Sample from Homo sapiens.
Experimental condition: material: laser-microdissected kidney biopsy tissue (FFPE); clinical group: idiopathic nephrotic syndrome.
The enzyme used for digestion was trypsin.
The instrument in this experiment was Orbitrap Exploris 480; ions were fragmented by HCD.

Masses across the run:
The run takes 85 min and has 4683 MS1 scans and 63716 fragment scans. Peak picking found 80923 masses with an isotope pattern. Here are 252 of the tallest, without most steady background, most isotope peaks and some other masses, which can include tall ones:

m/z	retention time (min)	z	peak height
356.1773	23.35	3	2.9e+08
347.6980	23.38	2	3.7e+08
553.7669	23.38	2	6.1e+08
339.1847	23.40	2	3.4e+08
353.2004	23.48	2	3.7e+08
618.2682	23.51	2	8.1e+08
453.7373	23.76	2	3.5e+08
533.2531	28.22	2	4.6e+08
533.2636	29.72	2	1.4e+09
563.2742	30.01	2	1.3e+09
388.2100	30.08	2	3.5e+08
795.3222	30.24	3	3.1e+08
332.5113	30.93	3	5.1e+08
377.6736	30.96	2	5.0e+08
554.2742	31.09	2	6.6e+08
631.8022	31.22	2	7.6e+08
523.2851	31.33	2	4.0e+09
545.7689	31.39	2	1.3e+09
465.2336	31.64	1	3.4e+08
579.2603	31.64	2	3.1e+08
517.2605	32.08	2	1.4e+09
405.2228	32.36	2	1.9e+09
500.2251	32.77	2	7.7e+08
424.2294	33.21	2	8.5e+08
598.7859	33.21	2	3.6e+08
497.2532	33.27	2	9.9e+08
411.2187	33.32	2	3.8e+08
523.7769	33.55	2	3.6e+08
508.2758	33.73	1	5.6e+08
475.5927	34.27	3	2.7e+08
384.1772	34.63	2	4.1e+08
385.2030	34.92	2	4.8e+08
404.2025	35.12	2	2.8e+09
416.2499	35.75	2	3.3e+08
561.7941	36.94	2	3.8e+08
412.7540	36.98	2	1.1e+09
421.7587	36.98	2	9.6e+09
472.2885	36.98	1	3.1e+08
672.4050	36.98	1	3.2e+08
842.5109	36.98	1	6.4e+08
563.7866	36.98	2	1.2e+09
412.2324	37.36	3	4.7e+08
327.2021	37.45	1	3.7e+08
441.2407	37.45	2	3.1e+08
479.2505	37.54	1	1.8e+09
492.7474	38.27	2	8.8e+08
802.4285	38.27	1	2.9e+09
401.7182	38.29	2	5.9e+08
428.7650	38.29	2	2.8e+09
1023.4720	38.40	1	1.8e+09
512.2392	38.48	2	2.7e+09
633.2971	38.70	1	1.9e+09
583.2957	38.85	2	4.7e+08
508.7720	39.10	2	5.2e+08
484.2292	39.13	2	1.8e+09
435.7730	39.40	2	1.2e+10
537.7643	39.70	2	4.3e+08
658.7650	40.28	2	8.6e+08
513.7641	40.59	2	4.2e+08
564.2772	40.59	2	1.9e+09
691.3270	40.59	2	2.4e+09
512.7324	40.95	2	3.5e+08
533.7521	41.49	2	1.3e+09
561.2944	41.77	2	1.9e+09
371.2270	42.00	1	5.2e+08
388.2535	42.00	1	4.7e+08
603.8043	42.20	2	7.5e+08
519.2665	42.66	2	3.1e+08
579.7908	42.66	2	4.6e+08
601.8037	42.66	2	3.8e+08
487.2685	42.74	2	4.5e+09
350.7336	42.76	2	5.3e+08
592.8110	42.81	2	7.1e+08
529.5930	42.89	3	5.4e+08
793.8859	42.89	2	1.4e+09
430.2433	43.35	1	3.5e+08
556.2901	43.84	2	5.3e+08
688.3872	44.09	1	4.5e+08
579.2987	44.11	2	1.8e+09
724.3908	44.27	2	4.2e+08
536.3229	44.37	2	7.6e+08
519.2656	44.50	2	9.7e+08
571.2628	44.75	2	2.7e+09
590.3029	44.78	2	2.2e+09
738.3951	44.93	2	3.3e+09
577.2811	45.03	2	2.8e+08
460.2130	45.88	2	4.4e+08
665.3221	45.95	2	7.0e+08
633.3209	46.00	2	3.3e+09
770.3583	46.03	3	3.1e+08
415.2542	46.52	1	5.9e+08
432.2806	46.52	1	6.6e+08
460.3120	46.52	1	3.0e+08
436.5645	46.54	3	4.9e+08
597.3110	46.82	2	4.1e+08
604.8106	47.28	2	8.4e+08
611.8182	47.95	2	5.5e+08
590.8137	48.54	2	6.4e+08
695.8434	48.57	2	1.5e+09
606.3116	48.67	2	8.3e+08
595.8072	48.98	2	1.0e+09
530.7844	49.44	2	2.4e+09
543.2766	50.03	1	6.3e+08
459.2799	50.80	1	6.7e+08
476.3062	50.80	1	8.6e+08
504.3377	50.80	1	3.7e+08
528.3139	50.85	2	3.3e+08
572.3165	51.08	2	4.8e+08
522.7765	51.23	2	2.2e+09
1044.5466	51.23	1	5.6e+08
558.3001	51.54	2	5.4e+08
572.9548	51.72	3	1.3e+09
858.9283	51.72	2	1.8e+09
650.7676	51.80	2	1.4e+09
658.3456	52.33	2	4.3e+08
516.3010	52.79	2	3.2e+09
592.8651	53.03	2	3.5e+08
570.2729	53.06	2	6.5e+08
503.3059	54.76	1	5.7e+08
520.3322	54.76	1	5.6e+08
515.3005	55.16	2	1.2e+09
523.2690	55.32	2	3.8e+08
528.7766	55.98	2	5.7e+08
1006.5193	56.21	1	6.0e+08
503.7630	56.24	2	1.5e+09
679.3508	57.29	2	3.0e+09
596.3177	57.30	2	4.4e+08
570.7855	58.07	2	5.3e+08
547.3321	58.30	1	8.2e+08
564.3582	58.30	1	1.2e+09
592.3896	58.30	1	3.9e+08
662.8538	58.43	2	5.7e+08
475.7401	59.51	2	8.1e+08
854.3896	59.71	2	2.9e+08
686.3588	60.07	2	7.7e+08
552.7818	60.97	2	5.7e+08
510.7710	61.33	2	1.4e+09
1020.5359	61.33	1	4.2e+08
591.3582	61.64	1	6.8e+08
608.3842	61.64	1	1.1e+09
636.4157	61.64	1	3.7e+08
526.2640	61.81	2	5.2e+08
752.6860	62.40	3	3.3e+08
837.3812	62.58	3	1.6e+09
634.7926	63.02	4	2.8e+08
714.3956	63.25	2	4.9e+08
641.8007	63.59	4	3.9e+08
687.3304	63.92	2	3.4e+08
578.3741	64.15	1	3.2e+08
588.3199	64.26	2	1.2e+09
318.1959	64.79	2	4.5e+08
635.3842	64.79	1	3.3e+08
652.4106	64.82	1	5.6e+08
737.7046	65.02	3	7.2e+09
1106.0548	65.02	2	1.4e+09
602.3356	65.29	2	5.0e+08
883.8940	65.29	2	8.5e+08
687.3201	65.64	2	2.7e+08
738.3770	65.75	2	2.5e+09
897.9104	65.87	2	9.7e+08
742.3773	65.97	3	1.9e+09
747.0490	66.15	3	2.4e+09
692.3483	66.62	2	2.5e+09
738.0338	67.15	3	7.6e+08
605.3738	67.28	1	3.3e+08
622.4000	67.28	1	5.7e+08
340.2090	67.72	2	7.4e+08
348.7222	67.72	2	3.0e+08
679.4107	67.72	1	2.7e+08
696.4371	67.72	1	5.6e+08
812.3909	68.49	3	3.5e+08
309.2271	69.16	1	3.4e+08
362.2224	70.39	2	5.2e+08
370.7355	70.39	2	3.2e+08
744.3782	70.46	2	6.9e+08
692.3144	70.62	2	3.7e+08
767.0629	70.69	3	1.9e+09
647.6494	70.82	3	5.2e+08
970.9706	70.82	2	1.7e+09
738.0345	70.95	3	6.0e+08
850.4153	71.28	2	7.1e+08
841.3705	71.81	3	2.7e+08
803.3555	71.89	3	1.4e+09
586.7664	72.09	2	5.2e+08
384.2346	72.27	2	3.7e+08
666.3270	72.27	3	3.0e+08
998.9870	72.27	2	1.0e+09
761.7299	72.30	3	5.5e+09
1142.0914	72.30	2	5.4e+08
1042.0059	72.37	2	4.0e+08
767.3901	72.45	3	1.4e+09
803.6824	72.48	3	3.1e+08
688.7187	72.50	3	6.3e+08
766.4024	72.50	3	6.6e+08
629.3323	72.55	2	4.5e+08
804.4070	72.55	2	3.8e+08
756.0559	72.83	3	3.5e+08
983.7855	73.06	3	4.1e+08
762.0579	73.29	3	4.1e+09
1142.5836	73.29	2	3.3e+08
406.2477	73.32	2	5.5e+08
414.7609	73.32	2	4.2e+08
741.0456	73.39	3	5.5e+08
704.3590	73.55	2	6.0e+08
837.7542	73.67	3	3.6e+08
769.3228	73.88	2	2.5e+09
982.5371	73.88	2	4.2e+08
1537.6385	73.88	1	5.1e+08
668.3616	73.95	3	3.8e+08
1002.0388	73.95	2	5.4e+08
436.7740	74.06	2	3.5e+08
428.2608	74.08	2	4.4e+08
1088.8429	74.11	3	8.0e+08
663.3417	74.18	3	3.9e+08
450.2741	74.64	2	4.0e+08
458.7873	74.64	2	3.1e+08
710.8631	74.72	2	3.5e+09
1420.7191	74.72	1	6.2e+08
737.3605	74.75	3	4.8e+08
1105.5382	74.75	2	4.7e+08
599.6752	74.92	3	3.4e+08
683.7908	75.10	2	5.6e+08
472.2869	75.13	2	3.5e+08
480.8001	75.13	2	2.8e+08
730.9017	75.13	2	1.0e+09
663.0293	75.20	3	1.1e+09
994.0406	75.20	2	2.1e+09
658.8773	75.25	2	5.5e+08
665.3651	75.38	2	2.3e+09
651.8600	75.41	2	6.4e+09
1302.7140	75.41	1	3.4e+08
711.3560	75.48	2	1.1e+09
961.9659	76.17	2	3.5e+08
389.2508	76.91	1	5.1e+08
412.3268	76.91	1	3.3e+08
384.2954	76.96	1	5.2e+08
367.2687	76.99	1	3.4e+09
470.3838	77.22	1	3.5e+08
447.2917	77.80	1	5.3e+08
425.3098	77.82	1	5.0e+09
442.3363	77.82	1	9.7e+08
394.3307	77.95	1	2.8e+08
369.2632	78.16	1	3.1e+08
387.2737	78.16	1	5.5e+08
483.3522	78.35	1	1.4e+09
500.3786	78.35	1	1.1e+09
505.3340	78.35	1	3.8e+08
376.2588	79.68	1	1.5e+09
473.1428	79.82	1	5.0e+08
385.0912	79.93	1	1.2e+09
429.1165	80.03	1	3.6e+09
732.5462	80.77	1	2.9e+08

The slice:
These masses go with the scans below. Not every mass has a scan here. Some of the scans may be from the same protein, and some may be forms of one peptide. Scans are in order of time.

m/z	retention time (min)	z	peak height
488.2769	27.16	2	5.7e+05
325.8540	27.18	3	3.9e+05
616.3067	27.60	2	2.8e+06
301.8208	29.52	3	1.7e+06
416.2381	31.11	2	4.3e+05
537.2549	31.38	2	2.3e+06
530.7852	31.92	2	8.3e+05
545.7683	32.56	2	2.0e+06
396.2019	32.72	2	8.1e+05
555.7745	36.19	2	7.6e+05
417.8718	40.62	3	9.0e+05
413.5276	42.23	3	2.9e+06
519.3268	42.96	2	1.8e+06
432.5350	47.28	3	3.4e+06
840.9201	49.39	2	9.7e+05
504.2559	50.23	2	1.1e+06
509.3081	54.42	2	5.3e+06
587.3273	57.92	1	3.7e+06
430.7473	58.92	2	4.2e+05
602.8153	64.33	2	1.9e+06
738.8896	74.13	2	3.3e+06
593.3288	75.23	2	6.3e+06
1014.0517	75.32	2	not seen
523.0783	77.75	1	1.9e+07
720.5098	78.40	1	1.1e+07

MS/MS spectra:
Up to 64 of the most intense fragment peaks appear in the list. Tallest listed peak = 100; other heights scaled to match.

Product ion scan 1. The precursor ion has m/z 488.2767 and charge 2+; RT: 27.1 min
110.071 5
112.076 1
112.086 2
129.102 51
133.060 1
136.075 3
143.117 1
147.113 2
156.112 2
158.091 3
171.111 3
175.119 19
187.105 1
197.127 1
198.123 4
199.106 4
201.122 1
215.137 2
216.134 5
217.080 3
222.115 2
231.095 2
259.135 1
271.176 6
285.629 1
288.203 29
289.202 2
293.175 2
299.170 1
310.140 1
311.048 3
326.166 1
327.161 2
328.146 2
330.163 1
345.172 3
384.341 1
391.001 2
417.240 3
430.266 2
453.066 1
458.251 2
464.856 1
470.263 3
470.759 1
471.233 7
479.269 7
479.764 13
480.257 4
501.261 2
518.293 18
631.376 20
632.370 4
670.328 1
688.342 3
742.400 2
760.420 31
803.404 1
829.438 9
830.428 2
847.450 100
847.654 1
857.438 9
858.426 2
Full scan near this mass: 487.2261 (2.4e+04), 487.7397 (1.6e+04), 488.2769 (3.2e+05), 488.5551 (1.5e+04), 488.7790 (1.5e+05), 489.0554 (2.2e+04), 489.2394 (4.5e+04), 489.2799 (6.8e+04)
Explained peaks:
mz,ion
847.450,y7+
760.420,y6+
288.203,y2+
631.376,y5+
175.119,y1+
518.293,y4+
479.764,p-NH3++
829.438,y7-H2O+
479.269,p-H2O++
271.176,y2-NH3+
216.134,b2+
198.123,b2-H2O+
199.106,b2-NH3+
345.172,b3+
688.342,b6+
158.091,y1-NH3+
217.080,int. SE
417.240,y3+
742.400,y6-H2O+
830.428,y7-NH3+
215.137,int. IT
328.146,b3-NH3+
112.086,immonium R-NH3
231.095,int. TE
501.261,y4-NH3+
197.127,int. IT-H2O
330.163,int. SEI
Leading candidate: KSEITELR [confident]
Protein: Keratin, type I cytoskeletal 10 (KRT10, P13645) (or a close relative), a common contaminant

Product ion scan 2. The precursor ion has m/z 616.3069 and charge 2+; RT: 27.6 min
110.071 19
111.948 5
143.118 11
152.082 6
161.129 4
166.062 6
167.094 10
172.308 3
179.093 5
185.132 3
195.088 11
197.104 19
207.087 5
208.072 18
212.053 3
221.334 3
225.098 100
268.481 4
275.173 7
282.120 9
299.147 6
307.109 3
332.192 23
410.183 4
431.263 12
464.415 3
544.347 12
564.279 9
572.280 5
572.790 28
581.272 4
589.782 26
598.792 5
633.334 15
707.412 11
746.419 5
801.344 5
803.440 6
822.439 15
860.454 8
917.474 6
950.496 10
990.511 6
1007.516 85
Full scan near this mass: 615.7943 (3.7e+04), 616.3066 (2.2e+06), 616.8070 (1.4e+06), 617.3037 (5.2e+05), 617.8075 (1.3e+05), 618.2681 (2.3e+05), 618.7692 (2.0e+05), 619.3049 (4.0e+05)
Explained peaks: none made
Leading candidate: unknown

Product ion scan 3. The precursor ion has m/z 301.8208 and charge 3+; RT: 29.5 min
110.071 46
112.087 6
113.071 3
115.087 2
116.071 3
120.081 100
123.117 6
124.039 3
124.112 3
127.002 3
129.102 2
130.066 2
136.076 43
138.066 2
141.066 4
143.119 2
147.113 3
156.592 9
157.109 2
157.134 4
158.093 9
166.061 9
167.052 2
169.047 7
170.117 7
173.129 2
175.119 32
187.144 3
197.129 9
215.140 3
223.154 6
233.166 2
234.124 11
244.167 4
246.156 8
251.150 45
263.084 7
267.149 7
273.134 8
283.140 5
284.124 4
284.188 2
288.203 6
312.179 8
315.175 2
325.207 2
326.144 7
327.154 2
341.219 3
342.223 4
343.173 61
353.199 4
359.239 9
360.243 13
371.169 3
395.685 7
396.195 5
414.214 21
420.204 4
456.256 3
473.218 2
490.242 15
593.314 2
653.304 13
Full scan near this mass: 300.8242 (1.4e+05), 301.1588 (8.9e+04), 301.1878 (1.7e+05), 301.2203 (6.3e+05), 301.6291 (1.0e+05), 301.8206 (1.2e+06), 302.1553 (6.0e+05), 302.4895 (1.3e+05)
Explained peaks:
mz,ion
120.081,immonium F
343.173,y3+
110.071,immonium H
251.150,b2+
136.076,immonium Y
175.119,y1+
414.214,b3+
490.242,y4+
653.304,y5+
158.093,y1-NH3+
246.156,y2+
395.685,y6++
326.144,y3-NH3+
112.087,immonium R-NH3
223.154,a2+
473.218,y4-NH3+
157.109,y1-H2O+
327.154,y5++
Leading candidate: LHYFN[Ammonia-loss]AR [likely]
Protein: Glutathione S-transferase A1 (GSTA1, P08263), if the peptide is right

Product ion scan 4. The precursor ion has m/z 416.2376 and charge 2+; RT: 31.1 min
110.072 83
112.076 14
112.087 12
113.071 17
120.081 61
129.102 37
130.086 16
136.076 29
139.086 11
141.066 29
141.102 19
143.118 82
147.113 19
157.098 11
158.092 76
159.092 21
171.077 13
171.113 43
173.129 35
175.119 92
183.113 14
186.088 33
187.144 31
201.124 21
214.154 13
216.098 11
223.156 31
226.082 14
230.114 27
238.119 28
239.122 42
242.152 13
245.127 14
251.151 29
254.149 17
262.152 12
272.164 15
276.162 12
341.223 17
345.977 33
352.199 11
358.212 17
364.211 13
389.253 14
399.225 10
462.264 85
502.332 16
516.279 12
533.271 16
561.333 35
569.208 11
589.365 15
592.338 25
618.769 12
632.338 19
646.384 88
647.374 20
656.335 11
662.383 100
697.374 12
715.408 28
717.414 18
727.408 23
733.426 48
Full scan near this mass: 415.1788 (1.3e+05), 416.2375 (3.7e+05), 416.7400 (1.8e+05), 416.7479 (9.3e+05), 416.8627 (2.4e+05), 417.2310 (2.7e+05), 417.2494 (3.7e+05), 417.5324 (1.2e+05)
Explained peaks:
mz,ion
175.119,y1+
646.384,y6+
158.092,a2+
186.088,b2+
717.414,y7+
502.332,y4+
589.365,y5+
389.253,y3+
226.082,b3-NH3+
276.162,y2+
112.087,immonium R-NH3
216.098,int. AGS
Leading candidate: NAGSLLTR [confident]
Protein: V-type proton ATPase subunit C 1 (ATP6V1C1, P21283)

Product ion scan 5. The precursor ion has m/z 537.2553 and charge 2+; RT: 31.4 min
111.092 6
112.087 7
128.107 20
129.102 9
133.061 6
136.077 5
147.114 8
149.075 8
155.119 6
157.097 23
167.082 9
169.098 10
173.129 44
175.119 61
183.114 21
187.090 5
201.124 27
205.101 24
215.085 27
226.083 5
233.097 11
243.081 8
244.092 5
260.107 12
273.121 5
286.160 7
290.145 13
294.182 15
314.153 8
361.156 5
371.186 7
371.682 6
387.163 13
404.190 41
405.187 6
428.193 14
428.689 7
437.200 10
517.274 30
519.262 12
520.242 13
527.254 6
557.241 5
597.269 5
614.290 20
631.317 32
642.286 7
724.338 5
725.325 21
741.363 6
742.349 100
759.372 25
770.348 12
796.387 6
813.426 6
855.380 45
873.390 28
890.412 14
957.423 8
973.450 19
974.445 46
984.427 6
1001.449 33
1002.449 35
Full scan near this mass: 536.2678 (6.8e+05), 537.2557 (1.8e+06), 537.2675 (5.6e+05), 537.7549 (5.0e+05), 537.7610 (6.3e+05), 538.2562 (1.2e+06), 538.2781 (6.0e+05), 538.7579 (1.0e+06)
Explained peaks: none made
Leading candidate: none found

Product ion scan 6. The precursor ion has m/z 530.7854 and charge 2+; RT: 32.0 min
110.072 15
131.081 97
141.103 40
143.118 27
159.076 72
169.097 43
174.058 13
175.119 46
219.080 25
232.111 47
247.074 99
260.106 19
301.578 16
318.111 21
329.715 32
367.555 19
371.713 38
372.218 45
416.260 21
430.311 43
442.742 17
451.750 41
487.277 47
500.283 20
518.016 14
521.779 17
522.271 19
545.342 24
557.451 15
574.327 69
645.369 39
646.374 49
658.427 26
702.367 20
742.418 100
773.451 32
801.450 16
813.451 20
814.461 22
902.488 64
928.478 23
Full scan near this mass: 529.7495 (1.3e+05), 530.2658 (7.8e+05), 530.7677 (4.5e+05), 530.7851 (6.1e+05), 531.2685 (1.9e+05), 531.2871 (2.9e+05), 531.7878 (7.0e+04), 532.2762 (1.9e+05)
Explained peaks:
mz,ion
131.081,a2+
159.076,b2+
902.488,y7+
487.277,y8++
175.119,y1+
430.311,y3+
451.750,y7++
773.451,y6+
329.715,y5++
658.427,y5+
545.342,y4+
522.271,p-NH3++
521.779,p-H2O++
442.742,y7-H2O++
Leading candidate: SAEDLDK[Methyl]LR [probable]
Protein: Glutathione S-transferase A1 (GSTA1, P08263) (or a close relative)

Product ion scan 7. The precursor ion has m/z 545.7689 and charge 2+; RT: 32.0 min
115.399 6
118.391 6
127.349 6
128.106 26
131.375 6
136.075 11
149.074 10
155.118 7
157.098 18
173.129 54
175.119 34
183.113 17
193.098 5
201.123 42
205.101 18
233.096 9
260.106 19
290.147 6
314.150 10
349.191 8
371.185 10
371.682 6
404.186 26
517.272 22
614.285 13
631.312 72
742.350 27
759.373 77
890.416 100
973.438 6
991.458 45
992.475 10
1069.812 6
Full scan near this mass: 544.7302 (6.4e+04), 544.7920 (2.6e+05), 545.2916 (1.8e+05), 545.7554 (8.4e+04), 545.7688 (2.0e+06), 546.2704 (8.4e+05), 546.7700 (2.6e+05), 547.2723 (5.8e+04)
Explained peaks:
mz,ion
890.416,y7+
759.373,y6+
631.312,y5+
173.129,a2+
991.458,y8+
201.123,b2+
175.119,y1+
742.350,y6-NH3+
404.186,y3+
517.272,y4+
260.106,int. MQ
205.101,int. TM-CO
183.113,b2-H2O+
614.285,y5-NH3+
314.150,b3-H2O+
371.185,y6-H2O++
233.096,int. TM
973.438,y8-H2O+
371.682,y6-NH3++
290.147,y2+
Leading candidate: VTMQNLNDR [confident]
Protein: Keratin, type I cytoskeletal 10 (KRT10, P13645) (or a close relative), a common contaminant

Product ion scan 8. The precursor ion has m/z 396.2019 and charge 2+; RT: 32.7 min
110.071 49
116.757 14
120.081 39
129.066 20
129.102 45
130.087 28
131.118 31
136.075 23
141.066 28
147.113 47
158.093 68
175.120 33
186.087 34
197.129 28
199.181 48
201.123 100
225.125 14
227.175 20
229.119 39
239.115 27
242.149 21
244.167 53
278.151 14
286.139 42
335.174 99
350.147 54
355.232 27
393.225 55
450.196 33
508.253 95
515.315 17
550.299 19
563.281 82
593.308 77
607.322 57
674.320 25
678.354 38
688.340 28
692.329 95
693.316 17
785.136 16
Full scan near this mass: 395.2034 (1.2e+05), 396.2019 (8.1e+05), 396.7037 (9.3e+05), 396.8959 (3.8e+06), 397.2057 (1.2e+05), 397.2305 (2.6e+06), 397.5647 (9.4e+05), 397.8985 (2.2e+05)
Explained peaks:
mz,ion
201.123,a2+
335.174,y3+
692.329,y6+
563.281,y5+
147.113,y1+
129.102,y1-H2O+
286.139,int. IDG
229.119,b2+
450.196,y4+
130.087,y1-NH3+
674.320,y6-H2O+
278.151,y2+
Leading candidate: VEIDGMK [confident]
Protein: Glutathione S-transferase A1 (GSTA1, P08263) (or a close relative)

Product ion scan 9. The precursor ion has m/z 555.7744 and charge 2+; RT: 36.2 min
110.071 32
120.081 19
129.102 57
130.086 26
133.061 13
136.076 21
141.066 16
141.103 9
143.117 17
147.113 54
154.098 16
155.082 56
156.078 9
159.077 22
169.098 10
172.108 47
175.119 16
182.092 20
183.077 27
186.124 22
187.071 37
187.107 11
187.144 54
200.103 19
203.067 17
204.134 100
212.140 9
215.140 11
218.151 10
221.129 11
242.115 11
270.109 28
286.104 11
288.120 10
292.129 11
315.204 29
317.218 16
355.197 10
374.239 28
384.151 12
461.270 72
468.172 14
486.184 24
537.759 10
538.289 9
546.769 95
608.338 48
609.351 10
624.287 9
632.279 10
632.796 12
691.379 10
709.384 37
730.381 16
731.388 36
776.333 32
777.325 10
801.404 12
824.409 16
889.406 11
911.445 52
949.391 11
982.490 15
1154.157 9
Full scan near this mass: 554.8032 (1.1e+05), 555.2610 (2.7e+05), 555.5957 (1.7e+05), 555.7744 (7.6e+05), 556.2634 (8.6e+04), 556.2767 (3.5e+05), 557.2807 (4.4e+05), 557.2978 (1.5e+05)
Explained peaks:
mz,ion
204.134,y2+
546.769,p-H2O++
461.270,y5+
129.102,y1-H2O+
147.113,y1+
911.445,y9+
608.338,y6+
172.108,a2+
709.384,y7+
374.239,y4+
270.109,b3-NH3+
183.077,b2-NH3+
130.086,y1-NH3+
486.184,b5-NH3+
159.077,int. AS
186.124,y2-H2O+
182.092,b2-H2O+
200.103,b2+
120.081,immonium F
203.067,int. SD
824.409,y8+
317.218,y3+
141.066,int. AS-H2O
982.490,y10+
384.151,b4-H2O+
889.406,b9-H2O+
292.129,int. FSG
187.107,y2-NH3+
355.197,y7++
691.379,y7-H2O+
Leading candidate: QASDTFSGIGK [confident]
Protein: Adipogenesis regulatory factor (ADIRF, Q15847)

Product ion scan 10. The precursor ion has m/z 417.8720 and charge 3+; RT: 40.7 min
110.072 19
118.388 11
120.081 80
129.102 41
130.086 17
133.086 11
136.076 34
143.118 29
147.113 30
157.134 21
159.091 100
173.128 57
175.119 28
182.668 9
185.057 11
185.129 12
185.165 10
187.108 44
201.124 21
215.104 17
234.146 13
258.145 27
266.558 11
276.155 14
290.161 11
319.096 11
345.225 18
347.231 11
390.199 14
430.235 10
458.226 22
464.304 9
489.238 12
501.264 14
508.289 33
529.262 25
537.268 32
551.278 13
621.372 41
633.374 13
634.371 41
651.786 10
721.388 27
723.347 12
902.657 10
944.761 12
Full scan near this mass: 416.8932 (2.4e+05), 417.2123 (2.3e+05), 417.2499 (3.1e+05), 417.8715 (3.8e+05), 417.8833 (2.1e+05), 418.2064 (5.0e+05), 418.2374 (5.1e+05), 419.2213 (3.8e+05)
Explained peaks: none made
Leading candidate: unassigned

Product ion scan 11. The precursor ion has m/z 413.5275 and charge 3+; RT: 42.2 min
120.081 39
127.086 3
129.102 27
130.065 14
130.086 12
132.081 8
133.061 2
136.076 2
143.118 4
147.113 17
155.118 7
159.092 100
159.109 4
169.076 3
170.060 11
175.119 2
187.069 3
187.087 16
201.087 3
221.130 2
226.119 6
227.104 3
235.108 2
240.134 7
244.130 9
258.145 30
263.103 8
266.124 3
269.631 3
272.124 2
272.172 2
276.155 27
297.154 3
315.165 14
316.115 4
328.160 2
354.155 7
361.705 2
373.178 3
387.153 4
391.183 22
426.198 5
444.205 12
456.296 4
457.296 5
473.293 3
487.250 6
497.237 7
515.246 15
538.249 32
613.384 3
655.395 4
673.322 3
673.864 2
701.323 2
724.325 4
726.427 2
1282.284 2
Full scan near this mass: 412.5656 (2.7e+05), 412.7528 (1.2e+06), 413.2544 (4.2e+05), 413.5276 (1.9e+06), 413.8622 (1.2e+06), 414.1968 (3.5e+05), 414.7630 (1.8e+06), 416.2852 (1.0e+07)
Explained peaks:
mz,ion
159.092,immonium W
120.081,immonium F
538.249,y4+
258.145,y2-H2O+
276.155,y2+
129.102,y1-H2O+
391.183,y3+
147.113,y1+
187.087,y3-H2O++
515.246,b5+
315.165,b3+
444.205,b4+
130.086,y1-NH3+
244.130,b2+
263.103,int. FN[Deamidated]
497.237,b5-H2O+
354.155,y5-NH3++
487.250,a5+
226.119,b2-H2O+
426.198,b4-H2O+
316.115,int. DAE
387.153,int. DAEA
724.325,y5+
269.631,y4++
201.087,int. AE
227.104,b2-NH3+
373.178,y3-H2O+
187.069,int. DA
297.154,b3-H2O+
272.124,int. AEA
235.108,int. FN[Deamidated]-CO
701.323,b6+
Leading candidate: KDAEAWFN[Deamidated]EK [confident]
Protein: Keratin, type I cytoskeletal 10 (KRT10, P13645) (or a close relative), a common contaminant

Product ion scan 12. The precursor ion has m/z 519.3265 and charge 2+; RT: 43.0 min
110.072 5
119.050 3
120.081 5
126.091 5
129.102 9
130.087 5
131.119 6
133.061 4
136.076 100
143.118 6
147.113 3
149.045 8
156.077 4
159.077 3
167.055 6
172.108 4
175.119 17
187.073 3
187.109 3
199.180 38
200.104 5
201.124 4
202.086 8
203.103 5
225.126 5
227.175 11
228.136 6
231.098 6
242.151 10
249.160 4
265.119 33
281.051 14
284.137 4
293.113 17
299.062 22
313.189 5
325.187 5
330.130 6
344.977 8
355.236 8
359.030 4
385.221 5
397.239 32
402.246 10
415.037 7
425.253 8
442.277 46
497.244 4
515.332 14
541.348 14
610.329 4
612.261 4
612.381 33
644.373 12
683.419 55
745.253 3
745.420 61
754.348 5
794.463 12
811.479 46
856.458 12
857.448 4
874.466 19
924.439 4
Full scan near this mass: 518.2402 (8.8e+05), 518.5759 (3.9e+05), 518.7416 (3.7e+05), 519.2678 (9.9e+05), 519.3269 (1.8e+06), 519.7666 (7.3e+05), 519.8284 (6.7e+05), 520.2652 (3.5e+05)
Explained peaks:
mz,ion
683.419,y7+
442.277,y4+
811.479,y8+
199.180,a2+
612.381,y6+
175.119,y1+
541.348,y5+
794.463,y8-NH3+
227.175,b2+
242.151,int. AAV
355.236,b3+
425.253,y4-NH3+
313.189,int. LQA
Leading candidate: ILQAAVPVAR [confident]
Protein: Probable D-lactate dehydrogenase, mitochondrial (LDHD, Q86WU2)

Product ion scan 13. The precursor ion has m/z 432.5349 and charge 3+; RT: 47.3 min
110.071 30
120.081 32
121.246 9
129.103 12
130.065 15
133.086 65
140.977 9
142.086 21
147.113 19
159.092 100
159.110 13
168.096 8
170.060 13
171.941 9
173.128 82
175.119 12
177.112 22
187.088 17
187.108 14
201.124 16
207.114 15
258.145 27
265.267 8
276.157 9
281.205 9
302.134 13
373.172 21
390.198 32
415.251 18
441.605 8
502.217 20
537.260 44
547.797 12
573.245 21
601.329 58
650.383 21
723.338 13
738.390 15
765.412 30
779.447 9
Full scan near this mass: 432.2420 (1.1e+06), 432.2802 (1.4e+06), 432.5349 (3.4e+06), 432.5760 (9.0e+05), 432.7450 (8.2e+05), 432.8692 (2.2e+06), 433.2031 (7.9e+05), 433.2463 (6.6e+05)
Explained peaks:
mz,ion
159.092,immonium W
537.260,y4+
120.081,immonium F
390.198,y3+
258.145,y2-H2O+
373.172,b3+
573.245,b5+
502.217,b4+
147.113,y1+
187.088,b3++
723.338,y5+
302.134,b2+
159.110,a1+
129.103,y1-H2O+
276.157,y2+
Leading candidate: K[Carboxymethyl]DAEAWFNEK [likely]
Protein: Keratin, type I cytoskeletal 10 (KRT10, P13645) (or a close relative), a common contaminant, if the peptide is right

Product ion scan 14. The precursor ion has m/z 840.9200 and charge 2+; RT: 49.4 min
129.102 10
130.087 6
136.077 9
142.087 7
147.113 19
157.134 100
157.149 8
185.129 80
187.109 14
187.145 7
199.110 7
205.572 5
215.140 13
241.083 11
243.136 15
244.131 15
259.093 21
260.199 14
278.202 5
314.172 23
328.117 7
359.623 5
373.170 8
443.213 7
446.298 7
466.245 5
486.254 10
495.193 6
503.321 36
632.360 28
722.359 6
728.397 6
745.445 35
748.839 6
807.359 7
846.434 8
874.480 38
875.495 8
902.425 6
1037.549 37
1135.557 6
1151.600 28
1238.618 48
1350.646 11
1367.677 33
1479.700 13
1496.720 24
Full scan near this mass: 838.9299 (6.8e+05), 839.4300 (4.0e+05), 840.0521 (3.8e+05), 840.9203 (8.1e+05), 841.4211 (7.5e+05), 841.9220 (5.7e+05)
Explained peaks:
mz,ion
157.134,a2+
185.129,b2+
1238.618,y10+
874.480,y7+
1037.549,y8+
503.321,y4+
745.445,y6+
1367.677,y11+
1151.600,y9+
632.360,y5+
1496.720,y12+
314.172,b3+
259.093,int. EE
147.113,y1+
243.136,int. LE
244.131,int. GK[Carboxymethyl]
260.199,y2+
215.140,int. LE-CO
1479.700,y12-NH3+
1350.646,y11-NH3+
241.083,int. EE-H2O
486.254,int. LEGK[Carboxymethyl]
129.102,y1-H2O+
136.077,immonium Y
373.170,int. EGK[Carboxymethyl]
443.213,b4+
446.298,y3+
807.359,b7+
130.087,y1-NH3+
Leading candidate: ALEESNYELEGK[Carboxymethyl]IK [likely]
Protein: Keratin, type I cytoskeletal 10 (KRT10, P13645) (or a close relative), a common contaminant, if the peptide is right

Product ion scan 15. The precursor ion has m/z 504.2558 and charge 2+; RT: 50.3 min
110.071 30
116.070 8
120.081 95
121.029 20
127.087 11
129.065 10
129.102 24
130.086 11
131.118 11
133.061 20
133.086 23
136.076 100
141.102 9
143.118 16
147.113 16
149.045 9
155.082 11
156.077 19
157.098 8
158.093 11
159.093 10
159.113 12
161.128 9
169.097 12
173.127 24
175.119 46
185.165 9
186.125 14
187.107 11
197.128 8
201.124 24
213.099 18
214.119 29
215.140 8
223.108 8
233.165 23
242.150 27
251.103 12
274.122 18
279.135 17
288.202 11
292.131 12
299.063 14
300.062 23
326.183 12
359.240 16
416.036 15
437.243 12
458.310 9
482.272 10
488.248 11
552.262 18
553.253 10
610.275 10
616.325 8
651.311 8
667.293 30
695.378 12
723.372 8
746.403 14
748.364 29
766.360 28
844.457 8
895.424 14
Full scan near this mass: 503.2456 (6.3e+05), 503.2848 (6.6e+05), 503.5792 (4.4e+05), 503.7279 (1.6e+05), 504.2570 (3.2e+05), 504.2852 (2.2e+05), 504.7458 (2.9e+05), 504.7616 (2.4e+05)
Explained peaks:
mz,ion
120.081,immonium F
667.293,y5+
748.364,y6-H2O+
766.360,y6+
242.150,b3+
129.102,y1-H2O+
552.262,y4+
147.113,y1+
437.243,y3+
130.086,y1-NH3+
553.253,b6-H2O+
129.065,b2+
Leading candidate: AGLVDDFE[Methyl]K [likely]
Protein: ATP synthase peripheral stalk subunit d, mitochondrial (ATP5PD, O75947), if the peptide is right

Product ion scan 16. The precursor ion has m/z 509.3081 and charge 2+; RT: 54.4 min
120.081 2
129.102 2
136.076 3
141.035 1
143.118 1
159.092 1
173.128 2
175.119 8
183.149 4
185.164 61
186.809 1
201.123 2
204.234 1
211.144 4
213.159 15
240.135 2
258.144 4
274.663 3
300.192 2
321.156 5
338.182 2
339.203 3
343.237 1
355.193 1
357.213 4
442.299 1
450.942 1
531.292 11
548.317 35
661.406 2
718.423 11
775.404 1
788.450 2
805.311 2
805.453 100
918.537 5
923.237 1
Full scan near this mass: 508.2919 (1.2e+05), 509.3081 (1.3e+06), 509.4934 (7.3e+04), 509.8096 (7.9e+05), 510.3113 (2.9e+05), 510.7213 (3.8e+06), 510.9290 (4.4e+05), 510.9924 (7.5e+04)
Explained peaks:
mz,ion
805.453,y7+
185.164,a2+
548.317,y4+
213.159,b2+
718.423,y6+
531.292,y4-NH3+
175.119,y1+
918.537,y8+
321.156,y2-NH3+
258.144,int. ISG
357.213,b4+
183.149,int. IP-CO
211.144,int. IP
274.663,y4++
339.203,b4-H2O+
136.076,immonium Y
173.128,int. IS-CO
201.123,int. IS
338.182,y2+
661.406,y5+
240.135,int. ISG-H2O
300.192,b3+
Leading candidate: VISGIPIYR [confident]
Protein: 2-oxoisovalerate dehydrogenase subunit alpha, mitochondrial (BCKDHA, P12694)

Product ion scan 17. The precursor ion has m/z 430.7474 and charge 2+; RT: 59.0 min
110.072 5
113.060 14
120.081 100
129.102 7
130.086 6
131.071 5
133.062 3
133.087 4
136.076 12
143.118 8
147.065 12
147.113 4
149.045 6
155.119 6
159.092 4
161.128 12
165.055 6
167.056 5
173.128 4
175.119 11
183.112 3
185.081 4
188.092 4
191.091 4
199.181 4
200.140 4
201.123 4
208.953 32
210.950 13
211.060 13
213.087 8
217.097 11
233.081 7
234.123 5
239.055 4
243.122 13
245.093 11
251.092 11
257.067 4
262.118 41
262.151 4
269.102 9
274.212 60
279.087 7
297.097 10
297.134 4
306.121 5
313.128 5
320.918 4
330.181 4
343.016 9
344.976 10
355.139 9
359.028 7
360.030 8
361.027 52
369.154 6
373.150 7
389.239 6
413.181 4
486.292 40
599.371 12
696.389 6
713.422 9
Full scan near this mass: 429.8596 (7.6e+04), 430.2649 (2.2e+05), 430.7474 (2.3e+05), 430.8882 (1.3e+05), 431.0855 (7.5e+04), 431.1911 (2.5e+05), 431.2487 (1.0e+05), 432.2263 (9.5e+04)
Explained peaks: none made
Leading candidate: not identified

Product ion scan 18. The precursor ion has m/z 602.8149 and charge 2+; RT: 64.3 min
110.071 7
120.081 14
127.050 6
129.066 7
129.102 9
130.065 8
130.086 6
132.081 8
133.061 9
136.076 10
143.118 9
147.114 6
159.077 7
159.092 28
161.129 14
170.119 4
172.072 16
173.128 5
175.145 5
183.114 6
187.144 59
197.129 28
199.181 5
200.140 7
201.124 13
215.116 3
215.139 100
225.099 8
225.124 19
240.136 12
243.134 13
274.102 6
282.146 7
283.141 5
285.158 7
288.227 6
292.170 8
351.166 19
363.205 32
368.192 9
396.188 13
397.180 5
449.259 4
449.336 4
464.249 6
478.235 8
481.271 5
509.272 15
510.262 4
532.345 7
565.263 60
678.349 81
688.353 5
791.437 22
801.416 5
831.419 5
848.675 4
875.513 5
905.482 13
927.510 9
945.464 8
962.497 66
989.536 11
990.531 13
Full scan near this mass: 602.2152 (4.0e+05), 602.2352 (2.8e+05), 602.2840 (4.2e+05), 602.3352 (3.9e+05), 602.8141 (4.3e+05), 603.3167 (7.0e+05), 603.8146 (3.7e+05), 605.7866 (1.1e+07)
Explained peaks: none made
Leading candidate: unassigned

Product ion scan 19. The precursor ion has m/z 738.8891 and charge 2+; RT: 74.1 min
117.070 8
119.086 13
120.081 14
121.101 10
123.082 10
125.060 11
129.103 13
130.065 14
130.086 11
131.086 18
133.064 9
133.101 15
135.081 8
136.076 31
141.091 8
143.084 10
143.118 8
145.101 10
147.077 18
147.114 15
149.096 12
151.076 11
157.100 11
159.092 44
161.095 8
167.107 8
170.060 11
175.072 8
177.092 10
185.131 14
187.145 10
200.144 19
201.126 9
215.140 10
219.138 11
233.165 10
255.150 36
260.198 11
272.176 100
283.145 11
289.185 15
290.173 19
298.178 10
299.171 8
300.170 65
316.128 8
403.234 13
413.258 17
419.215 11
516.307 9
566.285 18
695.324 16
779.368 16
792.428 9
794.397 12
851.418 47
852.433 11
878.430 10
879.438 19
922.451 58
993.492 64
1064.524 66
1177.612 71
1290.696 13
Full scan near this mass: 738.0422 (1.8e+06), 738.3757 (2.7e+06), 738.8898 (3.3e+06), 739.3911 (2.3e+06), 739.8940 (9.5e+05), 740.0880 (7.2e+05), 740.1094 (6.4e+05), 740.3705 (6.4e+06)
Explained peaks:
mz,ion
272.176,a2+
1177.612,y11+
1064.524,y10+
300.170,b2+
993.492,y9+
922.451,y8+
851.418,y7+
159.092,immonium W
290.173,y2+
566.285,y4+
413.258,b3+
695.324,y5+
147.114,y1+
120.081,immonium F
185.131,int. LA
1290.696,y12+
129.103,y1-H2O+
794.397,y6+
130.086,y1-NH3+
419.215,y3+
299.171,int. AAGV
Leading candidate: WLLAAAGVEFEE[Methyl]K [probable]
Protein: Glutathione S-transferase A1 (GSTA1, P08263) (or a close relative)

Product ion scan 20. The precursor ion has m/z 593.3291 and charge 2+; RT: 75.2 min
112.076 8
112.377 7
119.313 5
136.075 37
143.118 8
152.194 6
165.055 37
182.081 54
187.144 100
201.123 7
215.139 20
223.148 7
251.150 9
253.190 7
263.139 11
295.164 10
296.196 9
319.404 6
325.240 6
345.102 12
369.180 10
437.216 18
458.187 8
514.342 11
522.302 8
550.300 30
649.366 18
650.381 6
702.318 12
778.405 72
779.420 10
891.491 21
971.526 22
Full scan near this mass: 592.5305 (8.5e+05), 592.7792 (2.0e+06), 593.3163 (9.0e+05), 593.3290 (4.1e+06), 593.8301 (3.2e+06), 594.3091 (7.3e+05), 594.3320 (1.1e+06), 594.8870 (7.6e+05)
Explained peaks:
mz,ion
778.405,b7+
182.081,y1+
136.075,immonium Y
550.300,b5+
891.491,b8+
437.216,b4+
649.366,b6+
295.164,y2+
251.150,int. IH
522.302,a5+
Leading candidate: ADIHLVELLY [confident]
Protein: Glutathione S-transferase A1 (GSTA1, P08263) (or a close relative)

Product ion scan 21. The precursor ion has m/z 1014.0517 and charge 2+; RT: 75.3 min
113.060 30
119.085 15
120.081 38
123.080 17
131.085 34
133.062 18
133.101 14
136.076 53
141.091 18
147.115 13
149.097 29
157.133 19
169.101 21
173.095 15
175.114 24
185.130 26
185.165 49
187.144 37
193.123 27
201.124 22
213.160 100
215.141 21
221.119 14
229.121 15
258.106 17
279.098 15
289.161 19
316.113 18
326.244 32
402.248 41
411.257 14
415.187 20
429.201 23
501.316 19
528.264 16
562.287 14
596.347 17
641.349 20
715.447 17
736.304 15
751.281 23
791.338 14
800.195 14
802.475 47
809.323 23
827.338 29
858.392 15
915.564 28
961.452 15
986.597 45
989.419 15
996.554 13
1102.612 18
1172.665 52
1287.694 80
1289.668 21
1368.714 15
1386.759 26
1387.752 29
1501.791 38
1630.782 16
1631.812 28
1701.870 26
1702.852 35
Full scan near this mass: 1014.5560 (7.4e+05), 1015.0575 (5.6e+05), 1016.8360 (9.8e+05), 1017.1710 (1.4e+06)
Explained peaks:
mz,ion
213.160,b2+
1287.694,y12+
1172.665,y11+
185.165,a2+
802.475,y7+
986.597,y9+
402.248,y3+
1501.791,y14+
326.244,b3+
1387.752,y13+ isotope
915.564,y8+
1386.759,y13+
1701.870,y16+
429.201,int. IAED
641.349,b6+
289.161,y2+
501.316,y4+
316.113,int. AED
258.106,int. GEA
715.447,y6+
Leading candidate: VIIAEDVDGEALSTLVLNR [confident]
Protein: 60 kDa heat shock protein, mitochondrial (HSPD1, P10809)

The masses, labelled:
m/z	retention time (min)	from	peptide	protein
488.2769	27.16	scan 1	KSEITELR	KRT10 (or a close relative), a contaminant
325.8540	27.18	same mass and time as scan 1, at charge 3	KSEITELR	KRT10 (or a close relative), a contaminant
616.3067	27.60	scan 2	unknown	-
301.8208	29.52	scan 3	LHYFN[Ammonia-loss]AR (uncertain)	GSTA1, if the peptide is right
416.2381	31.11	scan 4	NAGSLLTR	ATP6V1C1
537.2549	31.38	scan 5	unknown	-
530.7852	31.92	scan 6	SAEDLDK[Methyl]LR	GSTA1 (or a close relative)
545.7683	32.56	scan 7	VTMQNLNDR	KRT10 (or a close relative), a contaminant
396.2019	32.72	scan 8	VEIDGMK	GSTA1 (or a close relative)
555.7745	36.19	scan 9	QASDTFSGIGK	ADIRF
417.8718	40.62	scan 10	unknown	-
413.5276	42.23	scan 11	KDAEAWFN[Deamidated]EK	KRT10 (or a close relative), a contaminant
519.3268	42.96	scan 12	ILQAAVPVAR	LDHD
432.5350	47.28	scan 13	K[Carboxymethyl]DAEAWFNEK (uncertain)	KRT10 (or a close relative), a contaminant, if the peptide is right
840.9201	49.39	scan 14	ALEESNYELEGK[Carboxymethyl]IK (uncertain)	KRT10 (or a close relative), a contaminant, if the peptide is right
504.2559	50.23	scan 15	AGLVDDFE[Methyl]K (uncertain)	ATP5PD, if the peptide is right
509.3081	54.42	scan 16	VISGIPIYR	BCKDHA
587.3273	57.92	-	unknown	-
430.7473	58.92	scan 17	unknown	-
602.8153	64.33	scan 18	unknown	-
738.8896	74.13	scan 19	WLLAAAGVEFEE[Methyl]K	GSTA1 (or a close relative)
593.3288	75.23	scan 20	ADIHLVELLY	GSTA1 (or a close relative)
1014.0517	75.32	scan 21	VIIAEDVDGEALSTLVLNR	HSPD1
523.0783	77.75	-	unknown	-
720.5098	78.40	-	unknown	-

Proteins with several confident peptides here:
- Scans 1, 7 and 11: 3 peptides of Keratin, type I cytoskeletal 10 (KRT10, P13645), a common contaminant. These scans cover residues 148-156, 334-343 and 362-369 of its 584 residues. 2 of the peptides could also come from a close relative. Scans 13 and 14 may belong here too.
- Scans 6, 8, 19 and 20: 4 peptides of Glutathione S-transferase A1 (GSTA1, P08263). These scans cover residues 21-33, 37-45, 58-64 and 156-165 of its 222 residues. Each could also come from a close relative. Scan 3 may belong here too.